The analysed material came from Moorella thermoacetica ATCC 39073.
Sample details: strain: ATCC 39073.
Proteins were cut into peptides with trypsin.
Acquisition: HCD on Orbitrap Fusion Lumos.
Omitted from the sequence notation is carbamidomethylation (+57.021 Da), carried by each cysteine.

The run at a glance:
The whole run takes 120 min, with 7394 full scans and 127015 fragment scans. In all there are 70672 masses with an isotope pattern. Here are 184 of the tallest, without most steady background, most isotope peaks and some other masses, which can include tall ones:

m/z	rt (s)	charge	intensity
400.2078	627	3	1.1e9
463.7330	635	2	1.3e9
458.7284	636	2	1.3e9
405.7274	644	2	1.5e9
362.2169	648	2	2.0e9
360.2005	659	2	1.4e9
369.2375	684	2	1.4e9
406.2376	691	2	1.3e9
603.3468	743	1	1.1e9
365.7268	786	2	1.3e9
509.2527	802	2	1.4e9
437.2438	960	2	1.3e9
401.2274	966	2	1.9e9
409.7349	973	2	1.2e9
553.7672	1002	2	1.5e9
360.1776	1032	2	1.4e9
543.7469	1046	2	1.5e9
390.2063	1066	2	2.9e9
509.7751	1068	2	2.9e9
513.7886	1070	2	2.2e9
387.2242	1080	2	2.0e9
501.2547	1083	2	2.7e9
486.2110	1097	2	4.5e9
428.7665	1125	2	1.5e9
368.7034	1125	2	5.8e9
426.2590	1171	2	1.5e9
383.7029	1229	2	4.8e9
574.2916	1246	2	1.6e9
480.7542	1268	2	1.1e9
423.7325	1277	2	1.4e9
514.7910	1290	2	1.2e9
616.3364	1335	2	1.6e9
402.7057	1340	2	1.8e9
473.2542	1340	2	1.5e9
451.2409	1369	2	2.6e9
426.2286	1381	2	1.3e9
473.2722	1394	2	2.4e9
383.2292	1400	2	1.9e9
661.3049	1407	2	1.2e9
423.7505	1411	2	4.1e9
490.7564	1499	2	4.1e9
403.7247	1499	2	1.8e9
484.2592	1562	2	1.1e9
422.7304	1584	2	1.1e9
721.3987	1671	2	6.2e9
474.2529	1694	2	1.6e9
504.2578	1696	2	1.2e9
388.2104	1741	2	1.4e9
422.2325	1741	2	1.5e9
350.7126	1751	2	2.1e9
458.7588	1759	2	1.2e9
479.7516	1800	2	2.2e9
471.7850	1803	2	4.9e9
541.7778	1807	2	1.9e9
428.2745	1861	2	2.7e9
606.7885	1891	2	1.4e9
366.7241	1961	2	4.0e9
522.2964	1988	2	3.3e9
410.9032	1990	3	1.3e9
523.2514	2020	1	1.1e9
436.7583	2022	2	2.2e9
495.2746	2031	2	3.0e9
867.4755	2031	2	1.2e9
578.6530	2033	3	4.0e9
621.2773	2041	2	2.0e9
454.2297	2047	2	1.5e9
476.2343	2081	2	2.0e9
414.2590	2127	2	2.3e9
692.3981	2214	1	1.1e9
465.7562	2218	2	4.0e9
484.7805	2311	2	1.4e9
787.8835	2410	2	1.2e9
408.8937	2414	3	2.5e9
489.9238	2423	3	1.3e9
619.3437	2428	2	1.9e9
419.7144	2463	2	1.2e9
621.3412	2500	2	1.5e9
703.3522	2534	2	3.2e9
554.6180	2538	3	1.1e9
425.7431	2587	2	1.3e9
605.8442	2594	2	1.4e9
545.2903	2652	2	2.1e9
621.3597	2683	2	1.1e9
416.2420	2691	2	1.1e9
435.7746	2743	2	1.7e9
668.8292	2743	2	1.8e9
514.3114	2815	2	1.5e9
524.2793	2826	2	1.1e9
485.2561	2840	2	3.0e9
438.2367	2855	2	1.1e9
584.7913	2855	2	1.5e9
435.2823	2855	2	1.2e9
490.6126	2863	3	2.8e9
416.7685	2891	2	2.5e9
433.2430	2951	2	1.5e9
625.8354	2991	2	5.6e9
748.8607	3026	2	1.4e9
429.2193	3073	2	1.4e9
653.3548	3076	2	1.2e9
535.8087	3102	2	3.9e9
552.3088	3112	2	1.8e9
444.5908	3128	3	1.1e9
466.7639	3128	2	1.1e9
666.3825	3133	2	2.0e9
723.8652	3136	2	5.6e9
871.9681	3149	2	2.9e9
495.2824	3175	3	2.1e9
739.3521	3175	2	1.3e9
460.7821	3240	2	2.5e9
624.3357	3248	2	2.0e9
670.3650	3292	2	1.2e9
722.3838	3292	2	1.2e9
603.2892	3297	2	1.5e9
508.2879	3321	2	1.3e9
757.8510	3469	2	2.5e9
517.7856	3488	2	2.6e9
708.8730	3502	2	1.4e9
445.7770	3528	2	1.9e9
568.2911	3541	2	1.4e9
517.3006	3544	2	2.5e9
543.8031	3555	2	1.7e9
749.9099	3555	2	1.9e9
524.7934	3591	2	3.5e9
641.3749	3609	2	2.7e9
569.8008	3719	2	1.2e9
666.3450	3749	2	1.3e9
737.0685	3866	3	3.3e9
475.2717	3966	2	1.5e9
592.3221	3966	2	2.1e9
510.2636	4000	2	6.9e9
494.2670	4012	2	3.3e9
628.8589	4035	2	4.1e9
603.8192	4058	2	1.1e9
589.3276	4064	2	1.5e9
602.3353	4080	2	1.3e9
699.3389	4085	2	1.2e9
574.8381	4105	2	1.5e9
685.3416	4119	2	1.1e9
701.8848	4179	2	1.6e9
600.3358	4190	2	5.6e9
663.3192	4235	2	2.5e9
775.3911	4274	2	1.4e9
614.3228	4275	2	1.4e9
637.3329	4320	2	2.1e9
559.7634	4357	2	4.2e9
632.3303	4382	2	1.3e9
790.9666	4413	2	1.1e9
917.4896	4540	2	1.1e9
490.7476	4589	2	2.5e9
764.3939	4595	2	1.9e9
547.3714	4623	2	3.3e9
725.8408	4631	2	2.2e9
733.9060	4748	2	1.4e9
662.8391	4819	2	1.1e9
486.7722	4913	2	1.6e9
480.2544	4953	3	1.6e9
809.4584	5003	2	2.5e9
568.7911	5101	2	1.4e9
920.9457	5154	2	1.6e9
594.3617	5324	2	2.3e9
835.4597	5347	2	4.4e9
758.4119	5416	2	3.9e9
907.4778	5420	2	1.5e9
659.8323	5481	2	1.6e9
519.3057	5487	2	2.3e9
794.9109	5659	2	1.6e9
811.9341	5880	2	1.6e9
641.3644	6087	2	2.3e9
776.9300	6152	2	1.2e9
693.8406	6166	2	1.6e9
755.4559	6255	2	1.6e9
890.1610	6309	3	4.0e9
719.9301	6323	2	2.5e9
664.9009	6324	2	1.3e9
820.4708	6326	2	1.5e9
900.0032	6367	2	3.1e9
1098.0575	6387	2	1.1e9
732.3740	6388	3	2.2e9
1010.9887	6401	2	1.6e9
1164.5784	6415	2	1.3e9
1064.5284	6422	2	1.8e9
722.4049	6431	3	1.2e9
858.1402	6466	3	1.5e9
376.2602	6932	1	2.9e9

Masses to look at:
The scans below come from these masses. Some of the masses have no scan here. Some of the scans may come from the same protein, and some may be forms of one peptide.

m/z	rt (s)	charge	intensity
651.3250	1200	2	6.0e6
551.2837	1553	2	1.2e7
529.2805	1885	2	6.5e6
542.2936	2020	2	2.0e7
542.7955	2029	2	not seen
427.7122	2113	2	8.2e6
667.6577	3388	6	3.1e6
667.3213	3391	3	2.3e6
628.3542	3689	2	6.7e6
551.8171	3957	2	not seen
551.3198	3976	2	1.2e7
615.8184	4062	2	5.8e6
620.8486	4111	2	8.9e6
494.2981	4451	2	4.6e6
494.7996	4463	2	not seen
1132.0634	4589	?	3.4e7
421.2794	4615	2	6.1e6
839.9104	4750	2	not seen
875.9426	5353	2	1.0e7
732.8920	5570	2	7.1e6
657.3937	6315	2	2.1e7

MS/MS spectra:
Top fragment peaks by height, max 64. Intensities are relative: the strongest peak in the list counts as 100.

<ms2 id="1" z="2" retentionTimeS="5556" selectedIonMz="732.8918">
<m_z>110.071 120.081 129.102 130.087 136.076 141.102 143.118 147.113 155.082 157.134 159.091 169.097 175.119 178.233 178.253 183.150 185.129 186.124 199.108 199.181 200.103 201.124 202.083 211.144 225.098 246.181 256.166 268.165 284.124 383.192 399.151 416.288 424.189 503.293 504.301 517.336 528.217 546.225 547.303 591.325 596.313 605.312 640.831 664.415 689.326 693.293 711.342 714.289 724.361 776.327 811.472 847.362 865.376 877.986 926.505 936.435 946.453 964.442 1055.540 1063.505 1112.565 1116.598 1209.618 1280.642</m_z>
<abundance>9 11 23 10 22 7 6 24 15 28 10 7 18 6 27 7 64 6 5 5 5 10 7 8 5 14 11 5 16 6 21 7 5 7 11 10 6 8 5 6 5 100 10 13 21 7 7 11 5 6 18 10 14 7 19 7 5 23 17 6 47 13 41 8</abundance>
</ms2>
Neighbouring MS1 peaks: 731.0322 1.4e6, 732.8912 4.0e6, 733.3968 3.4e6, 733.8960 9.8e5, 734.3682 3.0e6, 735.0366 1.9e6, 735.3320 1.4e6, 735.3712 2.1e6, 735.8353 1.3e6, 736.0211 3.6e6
Annotated peaks: y1 at 147.113, y2 at 246.181, y4 at 416.288, y5 at 517.336, y7 at 811.472, y8 at 926.505, y9 at 1055.540, y10 at 1112.565, y11 at 1209.618, y11^2 at 605.312, y12^2 at 640.831, b2 at 185.129, b3 at 256.166, y1-H2O at 129.102, y1-NH3 at 130.087, y11-H2O^2 at 596.313, a2 at 157.134, AP-CO internal at 141.102, PG internal at 155.082, AP internal at 169.097, PGE internal at 284.124, PGED internal at 399.151, PGEDFF internal at 693.293, imm F at 120.081
Proposed peptide: LAAPGEDFFTAVVK (very high)

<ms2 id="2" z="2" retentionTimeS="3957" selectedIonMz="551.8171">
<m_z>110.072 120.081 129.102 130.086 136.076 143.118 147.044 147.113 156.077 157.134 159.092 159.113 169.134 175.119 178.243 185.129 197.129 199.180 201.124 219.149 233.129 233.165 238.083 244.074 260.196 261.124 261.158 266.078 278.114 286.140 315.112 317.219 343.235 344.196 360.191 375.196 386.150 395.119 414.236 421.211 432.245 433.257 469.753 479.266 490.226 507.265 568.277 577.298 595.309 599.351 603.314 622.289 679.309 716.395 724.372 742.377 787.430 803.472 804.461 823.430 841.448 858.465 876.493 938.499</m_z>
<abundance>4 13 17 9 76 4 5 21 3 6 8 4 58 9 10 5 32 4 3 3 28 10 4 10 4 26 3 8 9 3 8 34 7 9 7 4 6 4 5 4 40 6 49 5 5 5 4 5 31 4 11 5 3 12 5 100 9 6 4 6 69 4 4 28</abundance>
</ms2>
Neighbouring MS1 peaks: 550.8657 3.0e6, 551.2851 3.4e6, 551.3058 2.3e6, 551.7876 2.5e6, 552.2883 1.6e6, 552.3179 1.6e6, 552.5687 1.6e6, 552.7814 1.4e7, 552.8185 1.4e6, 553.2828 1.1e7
Annotated peaks: no assignments
Proposed peptide: none found

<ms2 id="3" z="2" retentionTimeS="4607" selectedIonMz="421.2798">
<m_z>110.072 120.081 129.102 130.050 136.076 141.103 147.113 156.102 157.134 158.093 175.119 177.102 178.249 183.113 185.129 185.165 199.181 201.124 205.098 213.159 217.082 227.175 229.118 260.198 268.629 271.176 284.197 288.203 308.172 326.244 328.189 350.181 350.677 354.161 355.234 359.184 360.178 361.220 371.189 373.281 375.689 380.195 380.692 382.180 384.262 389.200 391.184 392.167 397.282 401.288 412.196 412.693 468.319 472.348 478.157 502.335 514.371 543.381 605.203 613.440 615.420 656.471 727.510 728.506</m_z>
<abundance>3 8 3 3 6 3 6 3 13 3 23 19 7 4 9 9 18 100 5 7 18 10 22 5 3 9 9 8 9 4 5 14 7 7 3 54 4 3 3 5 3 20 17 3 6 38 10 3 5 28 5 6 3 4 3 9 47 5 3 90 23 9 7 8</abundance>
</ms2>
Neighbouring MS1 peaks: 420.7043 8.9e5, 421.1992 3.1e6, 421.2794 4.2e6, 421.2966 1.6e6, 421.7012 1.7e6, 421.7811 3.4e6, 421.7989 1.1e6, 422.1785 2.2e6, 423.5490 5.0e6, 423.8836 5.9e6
Annotated peaks: y1 at 175.119, y2 at 288.203, y3 at 401.288, y4 at 514.371, y5 at 613.440, b2 at 229.118, b3 at 328.189, y1-NH3 at 158.093, y2-NH3 at 271.176, y3-NH3 at 384.262, a2 at 201.124, IV-CO internal at 185.165, IL-CO internal at 199.181, IV internal at 213.159, IL internal at 227.175, IVI internal at 326.244
Proposed peptide: DIVILLR (very high)

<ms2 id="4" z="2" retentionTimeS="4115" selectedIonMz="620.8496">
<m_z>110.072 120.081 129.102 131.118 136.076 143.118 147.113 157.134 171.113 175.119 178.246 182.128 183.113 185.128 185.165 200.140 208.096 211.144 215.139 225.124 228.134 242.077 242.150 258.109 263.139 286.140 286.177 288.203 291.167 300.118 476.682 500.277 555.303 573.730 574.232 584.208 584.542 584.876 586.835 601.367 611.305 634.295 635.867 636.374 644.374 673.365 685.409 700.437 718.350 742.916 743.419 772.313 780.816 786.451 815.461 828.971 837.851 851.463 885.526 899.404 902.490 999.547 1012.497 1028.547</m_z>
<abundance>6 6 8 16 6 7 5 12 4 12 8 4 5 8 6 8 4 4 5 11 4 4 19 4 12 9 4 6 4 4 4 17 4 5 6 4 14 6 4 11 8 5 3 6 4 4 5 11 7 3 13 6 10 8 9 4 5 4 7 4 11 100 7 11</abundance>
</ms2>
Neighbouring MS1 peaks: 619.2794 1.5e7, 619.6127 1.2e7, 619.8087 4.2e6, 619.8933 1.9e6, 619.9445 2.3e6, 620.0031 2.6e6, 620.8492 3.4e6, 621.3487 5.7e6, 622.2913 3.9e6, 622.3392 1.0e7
Annotated peaks: y1 at 175.119, y2 at 288.203, y5 at 601.367, y6 at 700.437, y7 at 815.461, y8 at 902.490, y9 at 999.547, y9^2 at 500.277, b2 at 242.150, y10-H2O^2 at 555.303, b2-NH3 at 225.124, DVA internal at 286.140, PSD internal at 300.118
Proposed peptide: LQPSDVALELR (very high)

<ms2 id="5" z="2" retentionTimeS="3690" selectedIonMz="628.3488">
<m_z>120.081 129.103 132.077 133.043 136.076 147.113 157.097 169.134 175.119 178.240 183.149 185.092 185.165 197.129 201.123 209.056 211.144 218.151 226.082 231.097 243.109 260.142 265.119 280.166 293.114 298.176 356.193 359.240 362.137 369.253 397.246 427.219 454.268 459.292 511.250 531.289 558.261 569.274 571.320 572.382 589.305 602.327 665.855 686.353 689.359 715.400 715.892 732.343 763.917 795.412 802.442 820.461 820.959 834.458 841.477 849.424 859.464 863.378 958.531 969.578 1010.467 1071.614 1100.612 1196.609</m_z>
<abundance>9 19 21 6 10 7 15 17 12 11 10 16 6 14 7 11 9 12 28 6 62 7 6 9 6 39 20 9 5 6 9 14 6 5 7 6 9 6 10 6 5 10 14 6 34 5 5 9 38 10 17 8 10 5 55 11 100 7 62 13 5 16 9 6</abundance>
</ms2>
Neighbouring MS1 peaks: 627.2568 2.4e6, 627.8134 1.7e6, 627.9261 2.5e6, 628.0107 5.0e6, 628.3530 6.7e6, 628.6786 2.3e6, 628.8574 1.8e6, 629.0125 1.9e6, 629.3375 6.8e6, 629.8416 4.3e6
Annotated peaks: y1 at 175.119, y3 at 359.240, y5 at 531.289, y6 at 602.327, y7 at 689.359, y8 at 802.442, y9 at 859.464, y10 at 958.531, y11 at 1071.614, b2 at 185.092, b3 at 298.176, b4 at 397.246, b5 at 454.268, b3-H2O at 280.166, a2 at 157.097
Proposed peptide: SPIVGLSAGDLAR (high)
Probably mixed in: NQLPVTEMKPGDIGAIAK, charge 3, m/z 628.01; its peaks: y1 at 147.113, y2 at 218.151, b2 at 243.109, b3 at 356.193, y5 at 459.292, y9 at 841.477, y10 at 969.578, y11 at 1100.612

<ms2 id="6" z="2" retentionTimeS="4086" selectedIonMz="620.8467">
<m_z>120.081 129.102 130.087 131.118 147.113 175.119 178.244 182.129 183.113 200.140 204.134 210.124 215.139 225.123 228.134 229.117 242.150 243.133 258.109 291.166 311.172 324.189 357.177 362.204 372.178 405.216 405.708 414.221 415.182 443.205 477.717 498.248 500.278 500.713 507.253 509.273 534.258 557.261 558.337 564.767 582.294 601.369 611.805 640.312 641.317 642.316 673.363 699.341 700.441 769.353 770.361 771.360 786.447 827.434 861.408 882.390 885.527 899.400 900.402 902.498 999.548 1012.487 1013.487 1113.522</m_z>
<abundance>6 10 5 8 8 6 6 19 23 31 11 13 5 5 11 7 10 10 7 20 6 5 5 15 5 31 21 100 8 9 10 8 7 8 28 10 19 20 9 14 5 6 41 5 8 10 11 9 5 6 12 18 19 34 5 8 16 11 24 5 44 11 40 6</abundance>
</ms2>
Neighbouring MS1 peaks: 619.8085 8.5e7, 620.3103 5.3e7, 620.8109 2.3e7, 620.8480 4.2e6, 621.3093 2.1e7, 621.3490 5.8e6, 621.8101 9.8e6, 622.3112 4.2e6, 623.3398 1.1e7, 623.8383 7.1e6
Same precursor as scan 4 and at about the same time. Shared peaks include scan 4's b2, y1, y5, y6, y8, y9 and y9^2.
Annotated peaks: y1 at 175.119, y5 at 601.369, y6 at 700.441, y8 at 902.498, y9 at 999.548, y9^2 at 500.278, b2 at 242.150, b2-NH3 at 225.123
Proposed peptide: LQPSDVALELR (high)
Probably mixed in: QVLEEMFASGK, charge 2, m/z 619.81; its peaks: y1 at 147.113, y2 at 204.134, b2 at 228.134, y3 at 291.166, y4 at 362.204, y5 at 509.273, y6 at 640.312, y7 at 769.353

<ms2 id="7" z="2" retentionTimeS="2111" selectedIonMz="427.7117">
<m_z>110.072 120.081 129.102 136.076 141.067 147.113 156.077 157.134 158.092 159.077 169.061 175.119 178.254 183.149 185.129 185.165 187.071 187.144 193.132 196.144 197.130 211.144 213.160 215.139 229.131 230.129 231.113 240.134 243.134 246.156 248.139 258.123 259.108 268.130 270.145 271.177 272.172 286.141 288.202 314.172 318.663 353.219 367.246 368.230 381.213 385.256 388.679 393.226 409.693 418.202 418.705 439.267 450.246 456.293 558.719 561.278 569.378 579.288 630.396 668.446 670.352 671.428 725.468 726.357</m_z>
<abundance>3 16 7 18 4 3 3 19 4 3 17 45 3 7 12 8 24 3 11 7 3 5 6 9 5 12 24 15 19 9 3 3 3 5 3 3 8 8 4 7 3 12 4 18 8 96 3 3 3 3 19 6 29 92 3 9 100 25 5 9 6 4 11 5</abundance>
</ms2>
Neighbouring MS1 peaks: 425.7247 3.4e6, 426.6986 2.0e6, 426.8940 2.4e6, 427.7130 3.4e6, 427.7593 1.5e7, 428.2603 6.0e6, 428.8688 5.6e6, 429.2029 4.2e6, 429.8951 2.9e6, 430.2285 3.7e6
Annotated peaks: y1 at 175.119, y2 at 246.156, y3 at 393.226, y4 at 450.246, y5 at 579.288, y6 at 726.357, y1-NH3 at 158.092, y2-NH3 at 229.131, y5-H2O at 561.278, b2-H2O at 258.123, b2-NH3 at 259.108, a2 at 248.139, precursor-H2O^2 at 418.705, imm F at 120.081
Proposed peptide: QFEGFAR (very high)
Probably mixed in: EGVLAPIR, charge 2, m/z 427.76; its peaks: b2 at 187.071, b3 at 286.141, y2 at 288.202, y3 at 385.256, y4 at 456.293, y5 at 569.378, y6 at 668.446, y7 at 725.468

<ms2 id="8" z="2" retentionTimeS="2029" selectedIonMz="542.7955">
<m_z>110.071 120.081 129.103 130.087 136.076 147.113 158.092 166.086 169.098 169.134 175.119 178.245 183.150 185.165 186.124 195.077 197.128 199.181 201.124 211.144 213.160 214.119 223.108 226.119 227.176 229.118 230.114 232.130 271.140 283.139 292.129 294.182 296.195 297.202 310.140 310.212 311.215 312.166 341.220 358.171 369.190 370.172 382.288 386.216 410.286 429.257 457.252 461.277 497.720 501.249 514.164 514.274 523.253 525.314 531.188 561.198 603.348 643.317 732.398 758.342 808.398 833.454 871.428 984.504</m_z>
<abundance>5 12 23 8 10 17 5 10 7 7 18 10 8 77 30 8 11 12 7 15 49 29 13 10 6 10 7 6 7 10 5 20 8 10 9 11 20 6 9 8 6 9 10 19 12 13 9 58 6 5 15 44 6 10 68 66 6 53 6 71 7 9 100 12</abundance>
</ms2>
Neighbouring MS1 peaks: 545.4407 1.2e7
Annotated peaks: y1 at 175.119, y4 at 386.216, y5 at 457.252, y6 at 514.274, y7 at 643.317, y8 at 758.342, y9 at 871.428, y10 at 984.504, b2 at 213.160, y1-NH3 at 158.092, y3-NH3 at 312.166, y4-NH3 at 369.190, a2 at 185.165, LL-CO internal at 199.181, LD-CO internal at 201.124, AGP internal at 226.119, LL internal at 227.176, LD internal at 229.118, GAGP internal at 283.139
Proposed peptide: VLLDEGAGPGR at M+1 (very high)

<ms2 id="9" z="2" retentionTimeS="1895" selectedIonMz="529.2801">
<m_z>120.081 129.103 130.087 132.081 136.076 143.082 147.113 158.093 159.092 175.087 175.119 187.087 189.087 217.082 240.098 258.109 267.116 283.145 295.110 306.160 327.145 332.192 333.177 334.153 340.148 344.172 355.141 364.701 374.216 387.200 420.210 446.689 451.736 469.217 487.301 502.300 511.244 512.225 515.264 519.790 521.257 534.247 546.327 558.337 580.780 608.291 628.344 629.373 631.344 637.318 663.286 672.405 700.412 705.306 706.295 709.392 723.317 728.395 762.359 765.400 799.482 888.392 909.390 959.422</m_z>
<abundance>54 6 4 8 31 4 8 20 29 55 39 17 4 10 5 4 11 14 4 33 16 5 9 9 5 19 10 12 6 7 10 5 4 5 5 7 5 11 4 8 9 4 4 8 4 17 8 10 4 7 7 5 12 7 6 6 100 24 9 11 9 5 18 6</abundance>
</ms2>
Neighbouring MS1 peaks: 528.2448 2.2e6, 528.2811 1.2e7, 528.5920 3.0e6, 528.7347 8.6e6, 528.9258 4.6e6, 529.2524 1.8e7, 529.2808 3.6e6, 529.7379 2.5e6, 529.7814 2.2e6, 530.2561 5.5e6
Annotated peaks: y1 at 147.113, y4 at 332.192, y6 at 502.300, y7 at 631.344, y8 at 728.395, y8^2 at 364.701, b2 at 217.082, y1-H2O at 129.103, y1-NH3 at 130.087, a2 at 189.087
Proposed peptide: TDLPEAVGAGK (high)
Probably mixed in: FWDSTSGEK, charge 2, m/z 528.73; its peaks: y3 at 333.177, b2 at 334.153, y4 at 420.210, y5 at 521.257, y6 at 608.291, y7 at 723.317

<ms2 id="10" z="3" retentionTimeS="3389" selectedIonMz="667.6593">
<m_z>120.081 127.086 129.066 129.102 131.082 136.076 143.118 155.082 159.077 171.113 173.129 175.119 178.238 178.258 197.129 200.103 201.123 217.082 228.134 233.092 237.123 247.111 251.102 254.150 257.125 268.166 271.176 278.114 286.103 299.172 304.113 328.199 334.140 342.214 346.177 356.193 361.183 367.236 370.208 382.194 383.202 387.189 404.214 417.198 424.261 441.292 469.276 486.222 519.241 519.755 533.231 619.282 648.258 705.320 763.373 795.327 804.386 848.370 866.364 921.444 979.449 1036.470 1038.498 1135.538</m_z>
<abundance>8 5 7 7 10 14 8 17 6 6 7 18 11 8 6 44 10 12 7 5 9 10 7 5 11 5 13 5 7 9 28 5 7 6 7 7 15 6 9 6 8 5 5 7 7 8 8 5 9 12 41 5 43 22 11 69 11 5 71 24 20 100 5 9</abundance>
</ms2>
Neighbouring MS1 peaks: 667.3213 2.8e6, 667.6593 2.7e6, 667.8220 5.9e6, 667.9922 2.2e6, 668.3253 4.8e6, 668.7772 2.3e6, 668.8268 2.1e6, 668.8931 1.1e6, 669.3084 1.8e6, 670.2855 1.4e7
Annotated peaks: y3 at 404.214, y4 at 519.241, y5 at 705.320, y6 at 804.386, b2 at 159.077, b9 at 921.444, y1-H2O at 129.102, y3-NH3 at 387.189, a2 at 131.082, a3 at 228.134, imm F at 120.081
Proposed peptide: GTPERPGPEFQVWDQEK at M+1 (high)

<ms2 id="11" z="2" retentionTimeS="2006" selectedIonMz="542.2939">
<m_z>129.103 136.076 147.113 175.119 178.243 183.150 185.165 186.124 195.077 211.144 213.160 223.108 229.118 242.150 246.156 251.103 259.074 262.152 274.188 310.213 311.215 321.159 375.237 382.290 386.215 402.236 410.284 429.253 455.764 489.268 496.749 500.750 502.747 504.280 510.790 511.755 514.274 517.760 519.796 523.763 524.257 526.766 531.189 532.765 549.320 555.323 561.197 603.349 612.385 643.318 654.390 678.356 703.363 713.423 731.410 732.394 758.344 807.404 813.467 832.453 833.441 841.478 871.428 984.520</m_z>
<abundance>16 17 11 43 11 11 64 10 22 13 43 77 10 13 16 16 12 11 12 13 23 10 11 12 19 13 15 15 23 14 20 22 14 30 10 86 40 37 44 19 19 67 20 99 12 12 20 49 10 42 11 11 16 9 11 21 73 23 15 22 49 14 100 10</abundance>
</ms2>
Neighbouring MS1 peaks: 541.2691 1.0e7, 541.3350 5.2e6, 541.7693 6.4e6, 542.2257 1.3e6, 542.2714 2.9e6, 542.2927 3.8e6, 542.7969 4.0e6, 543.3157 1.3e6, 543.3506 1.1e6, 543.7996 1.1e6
Annotated peaks: y1 at 175.119, y4 at 386.215, y6 at 514.274, y7 at 643.318, y8 at 758.344, y9 at 871.428, y10 at 984.520, b2 at 213.160, a2 at 185.165
Proposed peptide: VLLDEGAGPGR (very high)

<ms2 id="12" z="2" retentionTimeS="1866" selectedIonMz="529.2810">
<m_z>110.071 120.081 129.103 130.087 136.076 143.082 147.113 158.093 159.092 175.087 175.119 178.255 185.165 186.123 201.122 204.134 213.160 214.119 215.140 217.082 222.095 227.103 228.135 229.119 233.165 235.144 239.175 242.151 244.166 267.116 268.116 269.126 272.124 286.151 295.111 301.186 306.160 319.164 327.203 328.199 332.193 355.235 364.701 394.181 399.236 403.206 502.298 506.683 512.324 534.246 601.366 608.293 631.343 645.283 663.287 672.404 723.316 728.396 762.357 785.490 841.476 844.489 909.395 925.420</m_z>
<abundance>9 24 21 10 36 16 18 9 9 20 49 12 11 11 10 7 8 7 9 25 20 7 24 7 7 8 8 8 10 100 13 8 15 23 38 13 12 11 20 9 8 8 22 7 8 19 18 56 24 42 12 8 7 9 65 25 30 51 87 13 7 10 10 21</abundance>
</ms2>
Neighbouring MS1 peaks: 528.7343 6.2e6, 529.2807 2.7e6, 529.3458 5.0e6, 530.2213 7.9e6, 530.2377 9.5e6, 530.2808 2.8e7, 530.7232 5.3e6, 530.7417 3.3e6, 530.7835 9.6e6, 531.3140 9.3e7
The same precursor as scan 9 and at about the same time. Shared peaks include that scan's b2, y1, y4, y6, y7, y8 and y8^2.
Annotated peaks: y1 at 147.113, y2 at 204.134, y4 at 332.193, y6 at 502.298, y7 at 631.343, y8 at 728.396, y8^2 at 364.701, y9 at 841.476, b2 at 217.082, y1-H2O at 129.103, y1-NH3 at 130.087, y2-H2O at 186.123
Proposed peptide: TDLPEAVGAGK (high)
Probably mixed in: AAELAVNAAVK, charge 2, m/z 528.81; its peaks: b2 at 143.082, b3 at 272.124, y6 at 601.366, y7 at 672.404, y8 at 785.490

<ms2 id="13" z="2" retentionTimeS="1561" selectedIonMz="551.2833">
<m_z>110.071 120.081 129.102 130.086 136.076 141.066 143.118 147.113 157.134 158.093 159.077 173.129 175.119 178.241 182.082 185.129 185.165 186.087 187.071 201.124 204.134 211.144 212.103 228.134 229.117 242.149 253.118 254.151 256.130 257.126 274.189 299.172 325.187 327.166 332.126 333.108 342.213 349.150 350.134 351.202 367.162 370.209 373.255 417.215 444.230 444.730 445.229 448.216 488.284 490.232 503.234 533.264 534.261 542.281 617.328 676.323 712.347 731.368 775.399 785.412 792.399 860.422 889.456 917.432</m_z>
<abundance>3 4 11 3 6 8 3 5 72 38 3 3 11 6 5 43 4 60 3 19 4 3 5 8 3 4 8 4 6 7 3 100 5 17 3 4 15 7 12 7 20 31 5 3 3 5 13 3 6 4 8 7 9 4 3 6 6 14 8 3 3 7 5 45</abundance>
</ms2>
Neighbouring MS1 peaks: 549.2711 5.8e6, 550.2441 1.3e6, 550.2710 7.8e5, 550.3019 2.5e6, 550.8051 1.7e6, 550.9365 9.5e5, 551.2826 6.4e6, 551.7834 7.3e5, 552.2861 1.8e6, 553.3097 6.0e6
Annotated peaks: y1 at 175.119, y2 at 274.189, y3 at 373.255, y4 at 488.284, y5 at 617.328, y6 at 731.368, y7 at 860.422, y8 at 917.432, b2 at 185.129, b3 at 242.149, y1-NH3 at 158.093, a2 at 157.134, precursor-H2O^2 at 542.281
Proposed peptide: ALGENEDVVR (very high)

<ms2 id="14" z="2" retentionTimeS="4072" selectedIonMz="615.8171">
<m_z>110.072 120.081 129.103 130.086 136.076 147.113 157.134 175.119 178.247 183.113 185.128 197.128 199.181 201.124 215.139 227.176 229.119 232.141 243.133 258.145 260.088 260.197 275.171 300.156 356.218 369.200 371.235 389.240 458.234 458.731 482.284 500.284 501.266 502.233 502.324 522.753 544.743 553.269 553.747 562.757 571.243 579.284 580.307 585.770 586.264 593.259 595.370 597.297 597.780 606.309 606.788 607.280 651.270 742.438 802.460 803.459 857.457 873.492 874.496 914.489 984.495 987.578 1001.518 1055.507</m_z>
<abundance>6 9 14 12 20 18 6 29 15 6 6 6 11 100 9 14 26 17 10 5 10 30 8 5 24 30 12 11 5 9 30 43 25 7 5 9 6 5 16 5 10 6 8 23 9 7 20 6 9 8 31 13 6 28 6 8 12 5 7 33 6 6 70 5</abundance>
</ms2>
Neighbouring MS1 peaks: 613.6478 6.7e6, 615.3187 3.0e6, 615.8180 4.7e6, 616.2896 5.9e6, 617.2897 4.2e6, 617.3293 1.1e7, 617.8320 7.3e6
Annotated peaks: y1 at 175.119, y2 at 232.141, y3 at 369.200, y4 at 482.284, y5 at 595.370, y6 at 742.438, y7 at 857.457, y8 at 914.489, y9 at 1001.518, y9^2 at 501.266, b2 at 229.119, y9-NH3 at 984.495, a2 at 201.124, precursor-H2O^2 at 606.309, LL-CO internal at 199.181, LL internal at 227.176, LSG internal at 258.145, SGD internal at 260.088, imm H at 110.072, imm F at 120.081
Proposed peptide: DLSGDFLLHGR at M+1 (very high)

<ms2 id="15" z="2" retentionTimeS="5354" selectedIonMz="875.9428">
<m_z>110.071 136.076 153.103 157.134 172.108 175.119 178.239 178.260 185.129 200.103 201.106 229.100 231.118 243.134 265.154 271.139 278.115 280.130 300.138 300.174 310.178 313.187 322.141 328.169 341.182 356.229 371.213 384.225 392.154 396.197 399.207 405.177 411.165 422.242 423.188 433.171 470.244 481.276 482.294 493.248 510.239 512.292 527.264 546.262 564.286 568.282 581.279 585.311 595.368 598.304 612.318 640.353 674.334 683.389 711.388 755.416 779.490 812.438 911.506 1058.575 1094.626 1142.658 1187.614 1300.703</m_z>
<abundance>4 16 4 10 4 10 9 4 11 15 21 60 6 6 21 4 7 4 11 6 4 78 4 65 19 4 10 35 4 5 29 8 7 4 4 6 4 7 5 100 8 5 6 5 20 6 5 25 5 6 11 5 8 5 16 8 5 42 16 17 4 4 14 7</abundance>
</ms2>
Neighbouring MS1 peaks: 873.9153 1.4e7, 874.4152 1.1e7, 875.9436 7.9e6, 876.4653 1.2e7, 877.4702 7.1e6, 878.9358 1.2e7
Annotated peaks: y1 at 175.119, y6 at 585.311, y8 at 755.416, y9 at 812.438, y10 at 911.506, y11 at 1058.575, y12 at 1187.614, y13 at 1300.703, y6-NH3 at 568.282, b4-H2O at 433.171, b5-H2O at 546.262, imm Y at 136.076
Proposed peptide: ETGYLEFVGGLPGGAQR (very high)

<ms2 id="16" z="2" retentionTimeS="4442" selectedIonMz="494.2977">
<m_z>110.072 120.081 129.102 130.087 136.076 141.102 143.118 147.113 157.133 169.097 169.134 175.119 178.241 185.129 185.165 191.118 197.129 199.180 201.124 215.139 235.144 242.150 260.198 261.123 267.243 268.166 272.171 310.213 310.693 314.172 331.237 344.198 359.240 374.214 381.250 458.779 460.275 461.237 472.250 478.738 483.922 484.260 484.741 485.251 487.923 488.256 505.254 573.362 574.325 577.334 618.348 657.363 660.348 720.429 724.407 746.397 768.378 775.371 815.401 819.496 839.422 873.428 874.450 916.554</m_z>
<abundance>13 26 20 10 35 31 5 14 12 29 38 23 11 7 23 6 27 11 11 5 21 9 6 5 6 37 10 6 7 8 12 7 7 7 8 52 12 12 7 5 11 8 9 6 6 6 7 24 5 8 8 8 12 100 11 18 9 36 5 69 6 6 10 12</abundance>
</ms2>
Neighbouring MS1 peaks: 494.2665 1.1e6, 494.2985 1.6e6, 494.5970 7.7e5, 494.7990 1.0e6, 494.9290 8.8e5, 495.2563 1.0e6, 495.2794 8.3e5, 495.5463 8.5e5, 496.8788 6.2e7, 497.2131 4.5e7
Annotated peaks: y1 at 147.113, y2 at 260.198, y3 at 331.237, y4 at 460.275, y5 at 573.362, y6 at 720.429, y7 at 819.496, y8 at 916.554, y8^2 at 458.779, b2 at 169.097, b3 at 268.166, b6 at 657.363, y1-H2O at 129.102, y1-NH3 at 130.087, a2 at 141.102, AL-CO internal at 157.133, PV-CO internal at 169.134, AL internal at 185.129, PV internal at 197.129, LEA internal at 314.172, PVF internal at 344.198, FLEA internal at 461.237, imm F at 120.081
Proposed peptide: APVFLEALK (very high)

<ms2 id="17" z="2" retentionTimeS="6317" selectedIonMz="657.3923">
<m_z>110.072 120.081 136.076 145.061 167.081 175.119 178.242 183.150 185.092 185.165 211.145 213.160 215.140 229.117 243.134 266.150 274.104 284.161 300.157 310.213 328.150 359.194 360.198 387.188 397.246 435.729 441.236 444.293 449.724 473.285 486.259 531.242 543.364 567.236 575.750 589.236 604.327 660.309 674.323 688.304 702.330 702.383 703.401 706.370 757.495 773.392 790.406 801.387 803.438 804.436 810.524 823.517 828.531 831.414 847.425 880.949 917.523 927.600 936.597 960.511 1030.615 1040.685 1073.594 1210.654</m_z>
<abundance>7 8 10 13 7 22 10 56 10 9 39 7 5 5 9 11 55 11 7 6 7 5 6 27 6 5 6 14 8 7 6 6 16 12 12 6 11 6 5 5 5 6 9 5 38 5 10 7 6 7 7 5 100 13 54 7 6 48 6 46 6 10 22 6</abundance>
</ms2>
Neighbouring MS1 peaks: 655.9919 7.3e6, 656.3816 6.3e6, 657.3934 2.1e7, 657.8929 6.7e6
Annotated peaks: y1 at 175.119, y4 at 444.293, y5 at 543.364, y7 at 757.495, y8 at 828.531, y9 at 927.600, y10 at 1040.685, b2 at 145.061, b3 at 274.104, b4 at 387.188, b5 at 486.259, y8-H2O at 810.524, a4 at 359.194, GEL internal at 300.157
Proposed peptide: SGELVATLVGLVR (very high)

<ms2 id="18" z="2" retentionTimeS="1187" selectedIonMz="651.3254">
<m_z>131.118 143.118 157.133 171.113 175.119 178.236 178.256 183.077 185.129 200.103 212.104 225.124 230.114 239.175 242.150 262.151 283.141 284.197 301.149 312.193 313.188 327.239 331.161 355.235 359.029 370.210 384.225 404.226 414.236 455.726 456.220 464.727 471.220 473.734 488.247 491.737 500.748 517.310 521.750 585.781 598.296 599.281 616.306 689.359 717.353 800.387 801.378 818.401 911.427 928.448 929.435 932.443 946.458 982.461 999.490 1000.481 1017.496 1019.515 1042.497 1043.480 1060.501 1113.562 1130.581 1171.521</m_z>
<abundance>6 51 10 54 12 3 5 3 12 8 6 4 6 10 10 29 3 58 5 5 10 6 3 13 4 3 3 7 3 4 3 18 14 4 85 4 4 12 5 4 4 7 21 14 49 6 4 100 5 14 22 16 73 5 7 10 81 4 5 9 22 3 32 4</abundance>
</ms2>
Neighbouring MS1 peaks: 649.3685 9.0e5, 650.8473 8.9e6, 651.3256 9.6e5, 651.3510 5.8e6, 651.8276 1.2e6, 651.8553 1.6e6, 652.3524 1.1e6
Annotated peaks: y1 at 175.119, y4 at 404.226, y5 at 517.310, y7 at 689.359, y8 at 818.401, y9 at 932.443, y10 at 1060.501, b2 at 242.150, b3 at 370.210, y8-H2O at 800.387, y8-NH3 at 801.378, y10-H2O at 1042.497, y10-NH3 at 1043.480, y10-H2O^2 at 521.750, y11-H2O^2 at 585.781, b2-NH3 at 225.124, GTA-H2O internal at 212.104, GTA internal at 230.114
Proposed peptide: LQQNEGDLGTAR (very high)
Probably mixed in: AVLAQTTQPESR, charge 2, m/z 650.85; its peaks: b2 at 171.113, y2 at 262.151, b3 at 284.197, b4 at 355.235, y4 at 488.247, y5 at 616.306, y6 at 717.353, y8 at 946.458, y9 at 1017.496, y10 at 1130.581

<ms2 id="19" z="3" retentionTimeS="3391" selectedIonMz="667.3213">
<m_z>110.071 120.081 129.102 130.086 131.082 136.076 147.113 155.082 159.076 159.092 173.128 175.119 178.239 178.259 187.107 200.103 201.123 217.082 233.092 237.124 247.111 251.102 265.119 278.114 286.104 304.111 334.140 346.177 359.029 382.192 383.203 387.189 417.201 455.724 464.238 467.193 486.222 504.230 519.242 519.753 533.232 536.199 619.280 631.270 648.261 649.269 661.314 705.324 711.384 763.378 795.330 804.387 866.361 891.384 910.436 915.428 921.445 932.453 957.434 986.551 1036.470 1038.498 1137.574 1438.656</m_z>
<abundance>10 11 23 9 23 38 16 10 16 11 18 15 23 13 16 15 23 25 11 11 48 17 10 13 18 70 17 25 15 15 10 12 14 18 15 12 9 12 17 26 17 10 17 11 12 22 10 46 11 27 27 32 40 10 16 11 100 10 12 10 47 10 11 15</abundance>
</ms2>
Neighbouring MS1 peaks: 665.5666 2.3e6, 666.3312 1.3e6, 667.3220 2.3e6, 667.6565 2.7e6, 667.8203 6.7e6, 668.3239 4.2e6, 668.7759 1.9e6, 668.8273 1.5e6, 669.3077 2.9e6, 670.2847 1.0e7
Annotated peaks: y1 at 147.113, y4 at 519.242, y5 at 705.324, y6 at 804.387, y7 at 932.453, b2 at 159.076, b9 at 921.445, y1-H2O at 129.102, y1-NH3 at 130.086, y3-NH3 at 387.189, y7-NH3 at 915.428, a2 at 131.082, precursor-H2O^3 at 661.314, PER internal at 383.203, imm F at 120.081, imm W at 159.092
Proposed peptide: GTPERPGPEFQVWDQEK (high)
Probably mixed in: GAAVGLAFDGDADR, charge 2, m/z 667.82; its peaks: y1 at 175.119, b3 at 200.103, y5 at 533.232, y6 at 648.261, y7 at 795.330, y8 at 866.361, y10 at 1036.470

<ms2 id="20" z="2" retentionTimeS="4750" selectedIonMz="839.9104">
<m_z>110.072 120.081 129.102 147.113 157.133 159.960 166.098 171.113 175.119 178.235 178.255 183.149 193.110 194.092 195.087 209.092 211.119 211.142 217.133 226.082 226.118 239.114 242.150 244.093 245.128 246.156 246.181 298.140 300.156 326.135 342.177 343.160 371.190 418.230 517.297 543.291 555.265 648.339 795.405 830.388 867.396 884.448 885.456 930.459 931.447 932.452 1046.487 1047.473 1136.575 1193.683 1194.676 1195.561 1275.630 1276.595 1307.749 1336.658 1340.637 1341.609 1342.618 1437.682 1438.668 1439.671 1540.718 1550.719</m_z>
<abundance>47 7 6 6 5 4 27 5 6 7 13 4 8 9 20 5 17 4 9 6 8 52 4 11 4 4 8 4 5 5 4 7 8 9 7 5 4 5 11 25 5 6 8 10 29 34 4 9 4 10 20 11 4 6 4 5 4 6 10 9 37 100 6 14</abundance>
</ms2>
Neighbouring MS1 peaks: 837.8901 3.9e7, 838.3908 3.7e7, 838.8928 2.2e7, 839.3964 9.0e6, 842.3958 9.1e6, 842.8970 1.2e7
Annotated peaks: y1 at 147.113, y2 at 246.181, y4 at 418.230, y5 at 517.297, y6 at 648.339, y7 at 795.405, y10 at 1136.575, y12 at 1336.658, b2 at 244.093, b3 at 343.160, y1-H2O at 129.102, b2-H2O at 226.082, b3-NH3 at 326.135, imm F at 120.081
Proposed peptide: QDVAENNLFMVGDVK (high)

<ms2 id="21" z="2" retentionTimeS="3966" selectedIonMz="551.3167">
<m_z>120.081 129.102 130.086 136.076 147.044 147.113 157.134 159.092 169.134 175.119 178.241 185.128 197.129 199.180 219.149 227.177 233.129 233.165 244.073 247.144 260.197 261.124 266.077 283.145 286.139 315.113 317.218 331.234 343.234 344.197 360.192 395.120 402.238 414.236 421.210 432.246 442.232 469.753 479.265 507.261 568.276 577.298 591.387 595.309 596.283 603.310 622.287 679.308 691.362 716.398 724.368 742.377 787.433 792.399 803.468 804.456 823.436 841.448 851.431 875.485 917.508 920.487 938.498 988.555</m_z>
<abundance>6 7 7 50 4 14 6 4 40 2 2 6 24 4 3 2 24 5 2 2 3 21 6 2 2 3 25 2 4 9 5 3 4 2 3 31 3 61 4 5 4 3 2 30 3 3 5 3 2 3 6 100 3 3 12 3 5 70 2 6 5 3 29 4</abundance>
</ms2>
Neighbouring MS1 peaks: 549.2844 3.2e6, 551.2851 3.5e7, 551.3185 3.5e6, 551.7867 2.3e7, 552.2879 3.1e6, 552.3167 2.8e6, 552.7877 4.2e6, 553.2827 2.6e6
Annotated peaks: y1 at 147.113, y3 at 331.234, y5 at 591.387, y7 at 803.468, y7^2 at 402.238, y8 at 917.508, y9 at 988.555, b2 at 185.128, y1-H2O at 129.102, y1-NH3 at 130.086, b9-NH3 at 938.498, a2 at 157.134, imm F at 120.081
Proposed peptide: LANPDLFLAK (high)
Probably mixed in: YPFVYDLGK, charge 2, m/z 551.28; its peaks: b2 at 261.124, y3 at 317.218, y4 at 432.246, b4 at 507.261, y5 at 595.309, y7 at 841.448

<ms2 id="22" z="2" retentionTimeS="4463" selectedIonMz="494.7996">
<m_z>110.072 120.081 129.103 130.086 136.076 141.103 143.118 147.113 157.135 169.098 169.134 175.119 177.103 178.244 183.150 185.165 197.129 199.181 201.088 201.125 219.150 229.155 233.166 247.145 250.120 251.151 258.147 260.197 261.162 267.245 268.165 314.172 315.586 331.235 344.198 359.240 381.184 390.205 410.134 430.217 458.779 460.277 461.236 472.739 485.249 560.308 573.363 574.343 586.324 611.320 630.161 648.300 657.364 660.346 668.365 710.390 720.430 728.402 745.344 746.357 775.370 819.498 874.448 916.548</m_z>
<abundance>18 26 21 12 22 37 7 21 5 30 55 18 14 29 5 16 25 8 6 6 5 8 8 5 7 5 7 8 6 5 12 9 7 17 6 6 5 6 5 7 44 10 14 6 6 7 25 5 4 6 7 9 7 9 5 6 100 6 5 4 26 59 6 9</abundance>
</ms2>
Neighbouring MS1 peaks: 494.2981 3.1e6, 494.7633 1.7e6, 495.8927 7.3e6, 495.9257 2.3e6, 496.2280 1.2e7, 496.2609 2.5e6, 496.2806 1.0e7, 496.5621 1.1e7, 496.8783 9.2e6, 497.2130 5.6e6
Annotated peaks: y1 at 147.113, y2 at 260.197, y3 at 331.235, y4 at 460.277, y5 at 573.363, y6 at 720.430, y7 at 819.498, y8 at 916.548, y8^2 at 458.779, b2 at 169.098, b3 at 268.165, b6 at 657.364, b7 at 728.402, y1-H2O at 129.103, y1-NH3 at 130.086, b7-H2O at 710.390, a2 at 141.103, PV-CO internal at 169.134, PV internal at 197.129, EA internal at 201.088, VF-CO internal at 219.150, FL-CO internal at 233.166, VF internal at 247.145, FL internal at 261.162, LEA internal at 314.172, PVF internal at 344.198, FLE internal at 390.205, PVFLE internal at 586.324, imm F at 120.081
Proposed peptide: APVFLEALK at M+1 (very high)

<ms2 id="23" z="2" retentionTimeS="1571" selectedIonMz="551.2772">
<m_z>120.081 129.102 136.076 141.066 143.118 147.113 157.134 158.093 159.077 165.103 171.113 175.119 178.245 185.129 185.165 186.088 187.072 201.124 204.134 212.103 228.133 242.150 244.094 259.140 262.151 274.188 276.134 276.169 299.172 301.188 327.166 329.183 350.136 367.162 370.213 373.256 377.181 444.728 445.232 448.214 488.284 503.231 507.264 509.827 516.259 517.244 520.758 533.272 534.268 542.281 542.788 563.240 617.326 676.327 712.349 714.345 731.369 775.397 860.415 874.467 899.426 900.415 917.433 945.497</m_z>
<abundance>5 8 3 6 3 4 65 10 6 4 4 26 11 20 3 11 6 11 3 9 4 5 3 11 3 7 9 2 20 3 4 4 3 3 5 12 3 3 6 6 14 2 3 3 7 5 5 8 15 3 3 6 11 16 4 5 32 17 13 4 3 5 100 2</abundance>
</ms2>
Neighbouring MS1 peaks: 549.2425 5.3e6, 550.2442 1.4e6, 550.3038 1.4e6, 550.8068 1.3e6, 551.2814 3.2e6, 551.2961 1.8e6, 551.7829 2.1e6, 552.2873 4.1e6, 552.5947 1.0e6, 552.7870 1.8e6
Same precursor as scan 13 and at about the same time. Recurring here: scan 13's y1, y2, y3, y4, y5, y6, y7 and y8.
Annotated peaks: y1 at 175.119, y2 at 274.188, y3 at 373.256, y4 at 488.284, y5 at 617.326, y6 at 731.369, y7 at 860.415, y8 at 917.433, b2 at 185.129, b3 at 242.150, y1-NH3 at 158.093, y6-NH3 at 714.345, y8-H2O at 899.426, y8-NH3 at 900.415, a2 at 157.134, precursor-H2O^2 at 542.281, LG-CO internal at 143.118, GE-CO internal at 159.077, LG internal at 171.113, GE internal at 187.072, EN internal at 244.094, precursor-H2O^2 M+1 at 542.788
Proposed peptide: ALGENEDVVR (high)

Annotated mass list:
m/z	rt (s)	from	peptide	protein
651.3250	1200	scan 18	LQQNEGDLGTAR	addA
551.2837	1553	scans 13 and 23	ALGENEDVVR	addA
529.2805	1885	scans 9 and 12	TDLPEAVGAGK	addA
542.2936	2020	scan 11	VLLDEGAGPGR	addA
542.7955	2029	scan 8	VLLDEGAGPGR at M+1	addA
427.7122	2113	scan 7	QFEGFAR	addA
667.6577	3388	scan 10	GTPERPGPEFQVWDQEK at M+1	addA
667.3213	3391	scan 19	GTPERPGPEFQVWDQEK	addA
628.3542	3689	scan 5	SPIVGLSAGDLAR	addA
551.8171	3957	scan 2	not assigned	-
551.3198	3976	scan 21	LANPDLFLAK	addA
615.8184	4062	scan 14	DLSGDFLLHGR at M+1	addA
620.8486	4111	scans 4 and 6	LQPSDVALELR	addA
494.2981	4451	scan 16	APVFLEALK	addA
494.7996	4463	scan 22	APVFLEALK at M+1	addA
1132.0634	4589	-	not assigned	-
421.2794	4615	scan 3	DIVILLR	addA
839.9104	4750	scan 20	QDVAENNLFMVGDVK	addA
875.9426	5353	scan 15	ETGYLEFVGGLPGGAQR	addA
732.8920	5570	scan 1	LAAPGEDFFTAVVK	addA
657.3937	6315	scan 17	SGELVATLVGLVR	addA

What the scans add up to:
- Scans 1, 3, 4, 5, 6, 7, 8, 9, 10, 11, 12, 13, 14, 15, 16, 17, 18, 19, 20, 21, 22 and 23: 16 peptides of ATP-dependent helicase/nuclease subunit A (addA, Q2RL77). These scans cover residues 338-350, 378-399, 427-441, 449-458, 548-558, 612-628, 638-644, 650-658, 703-715, 718-731, 836-852, 865-871, 884-905 and 933-943 of its 1405 residues.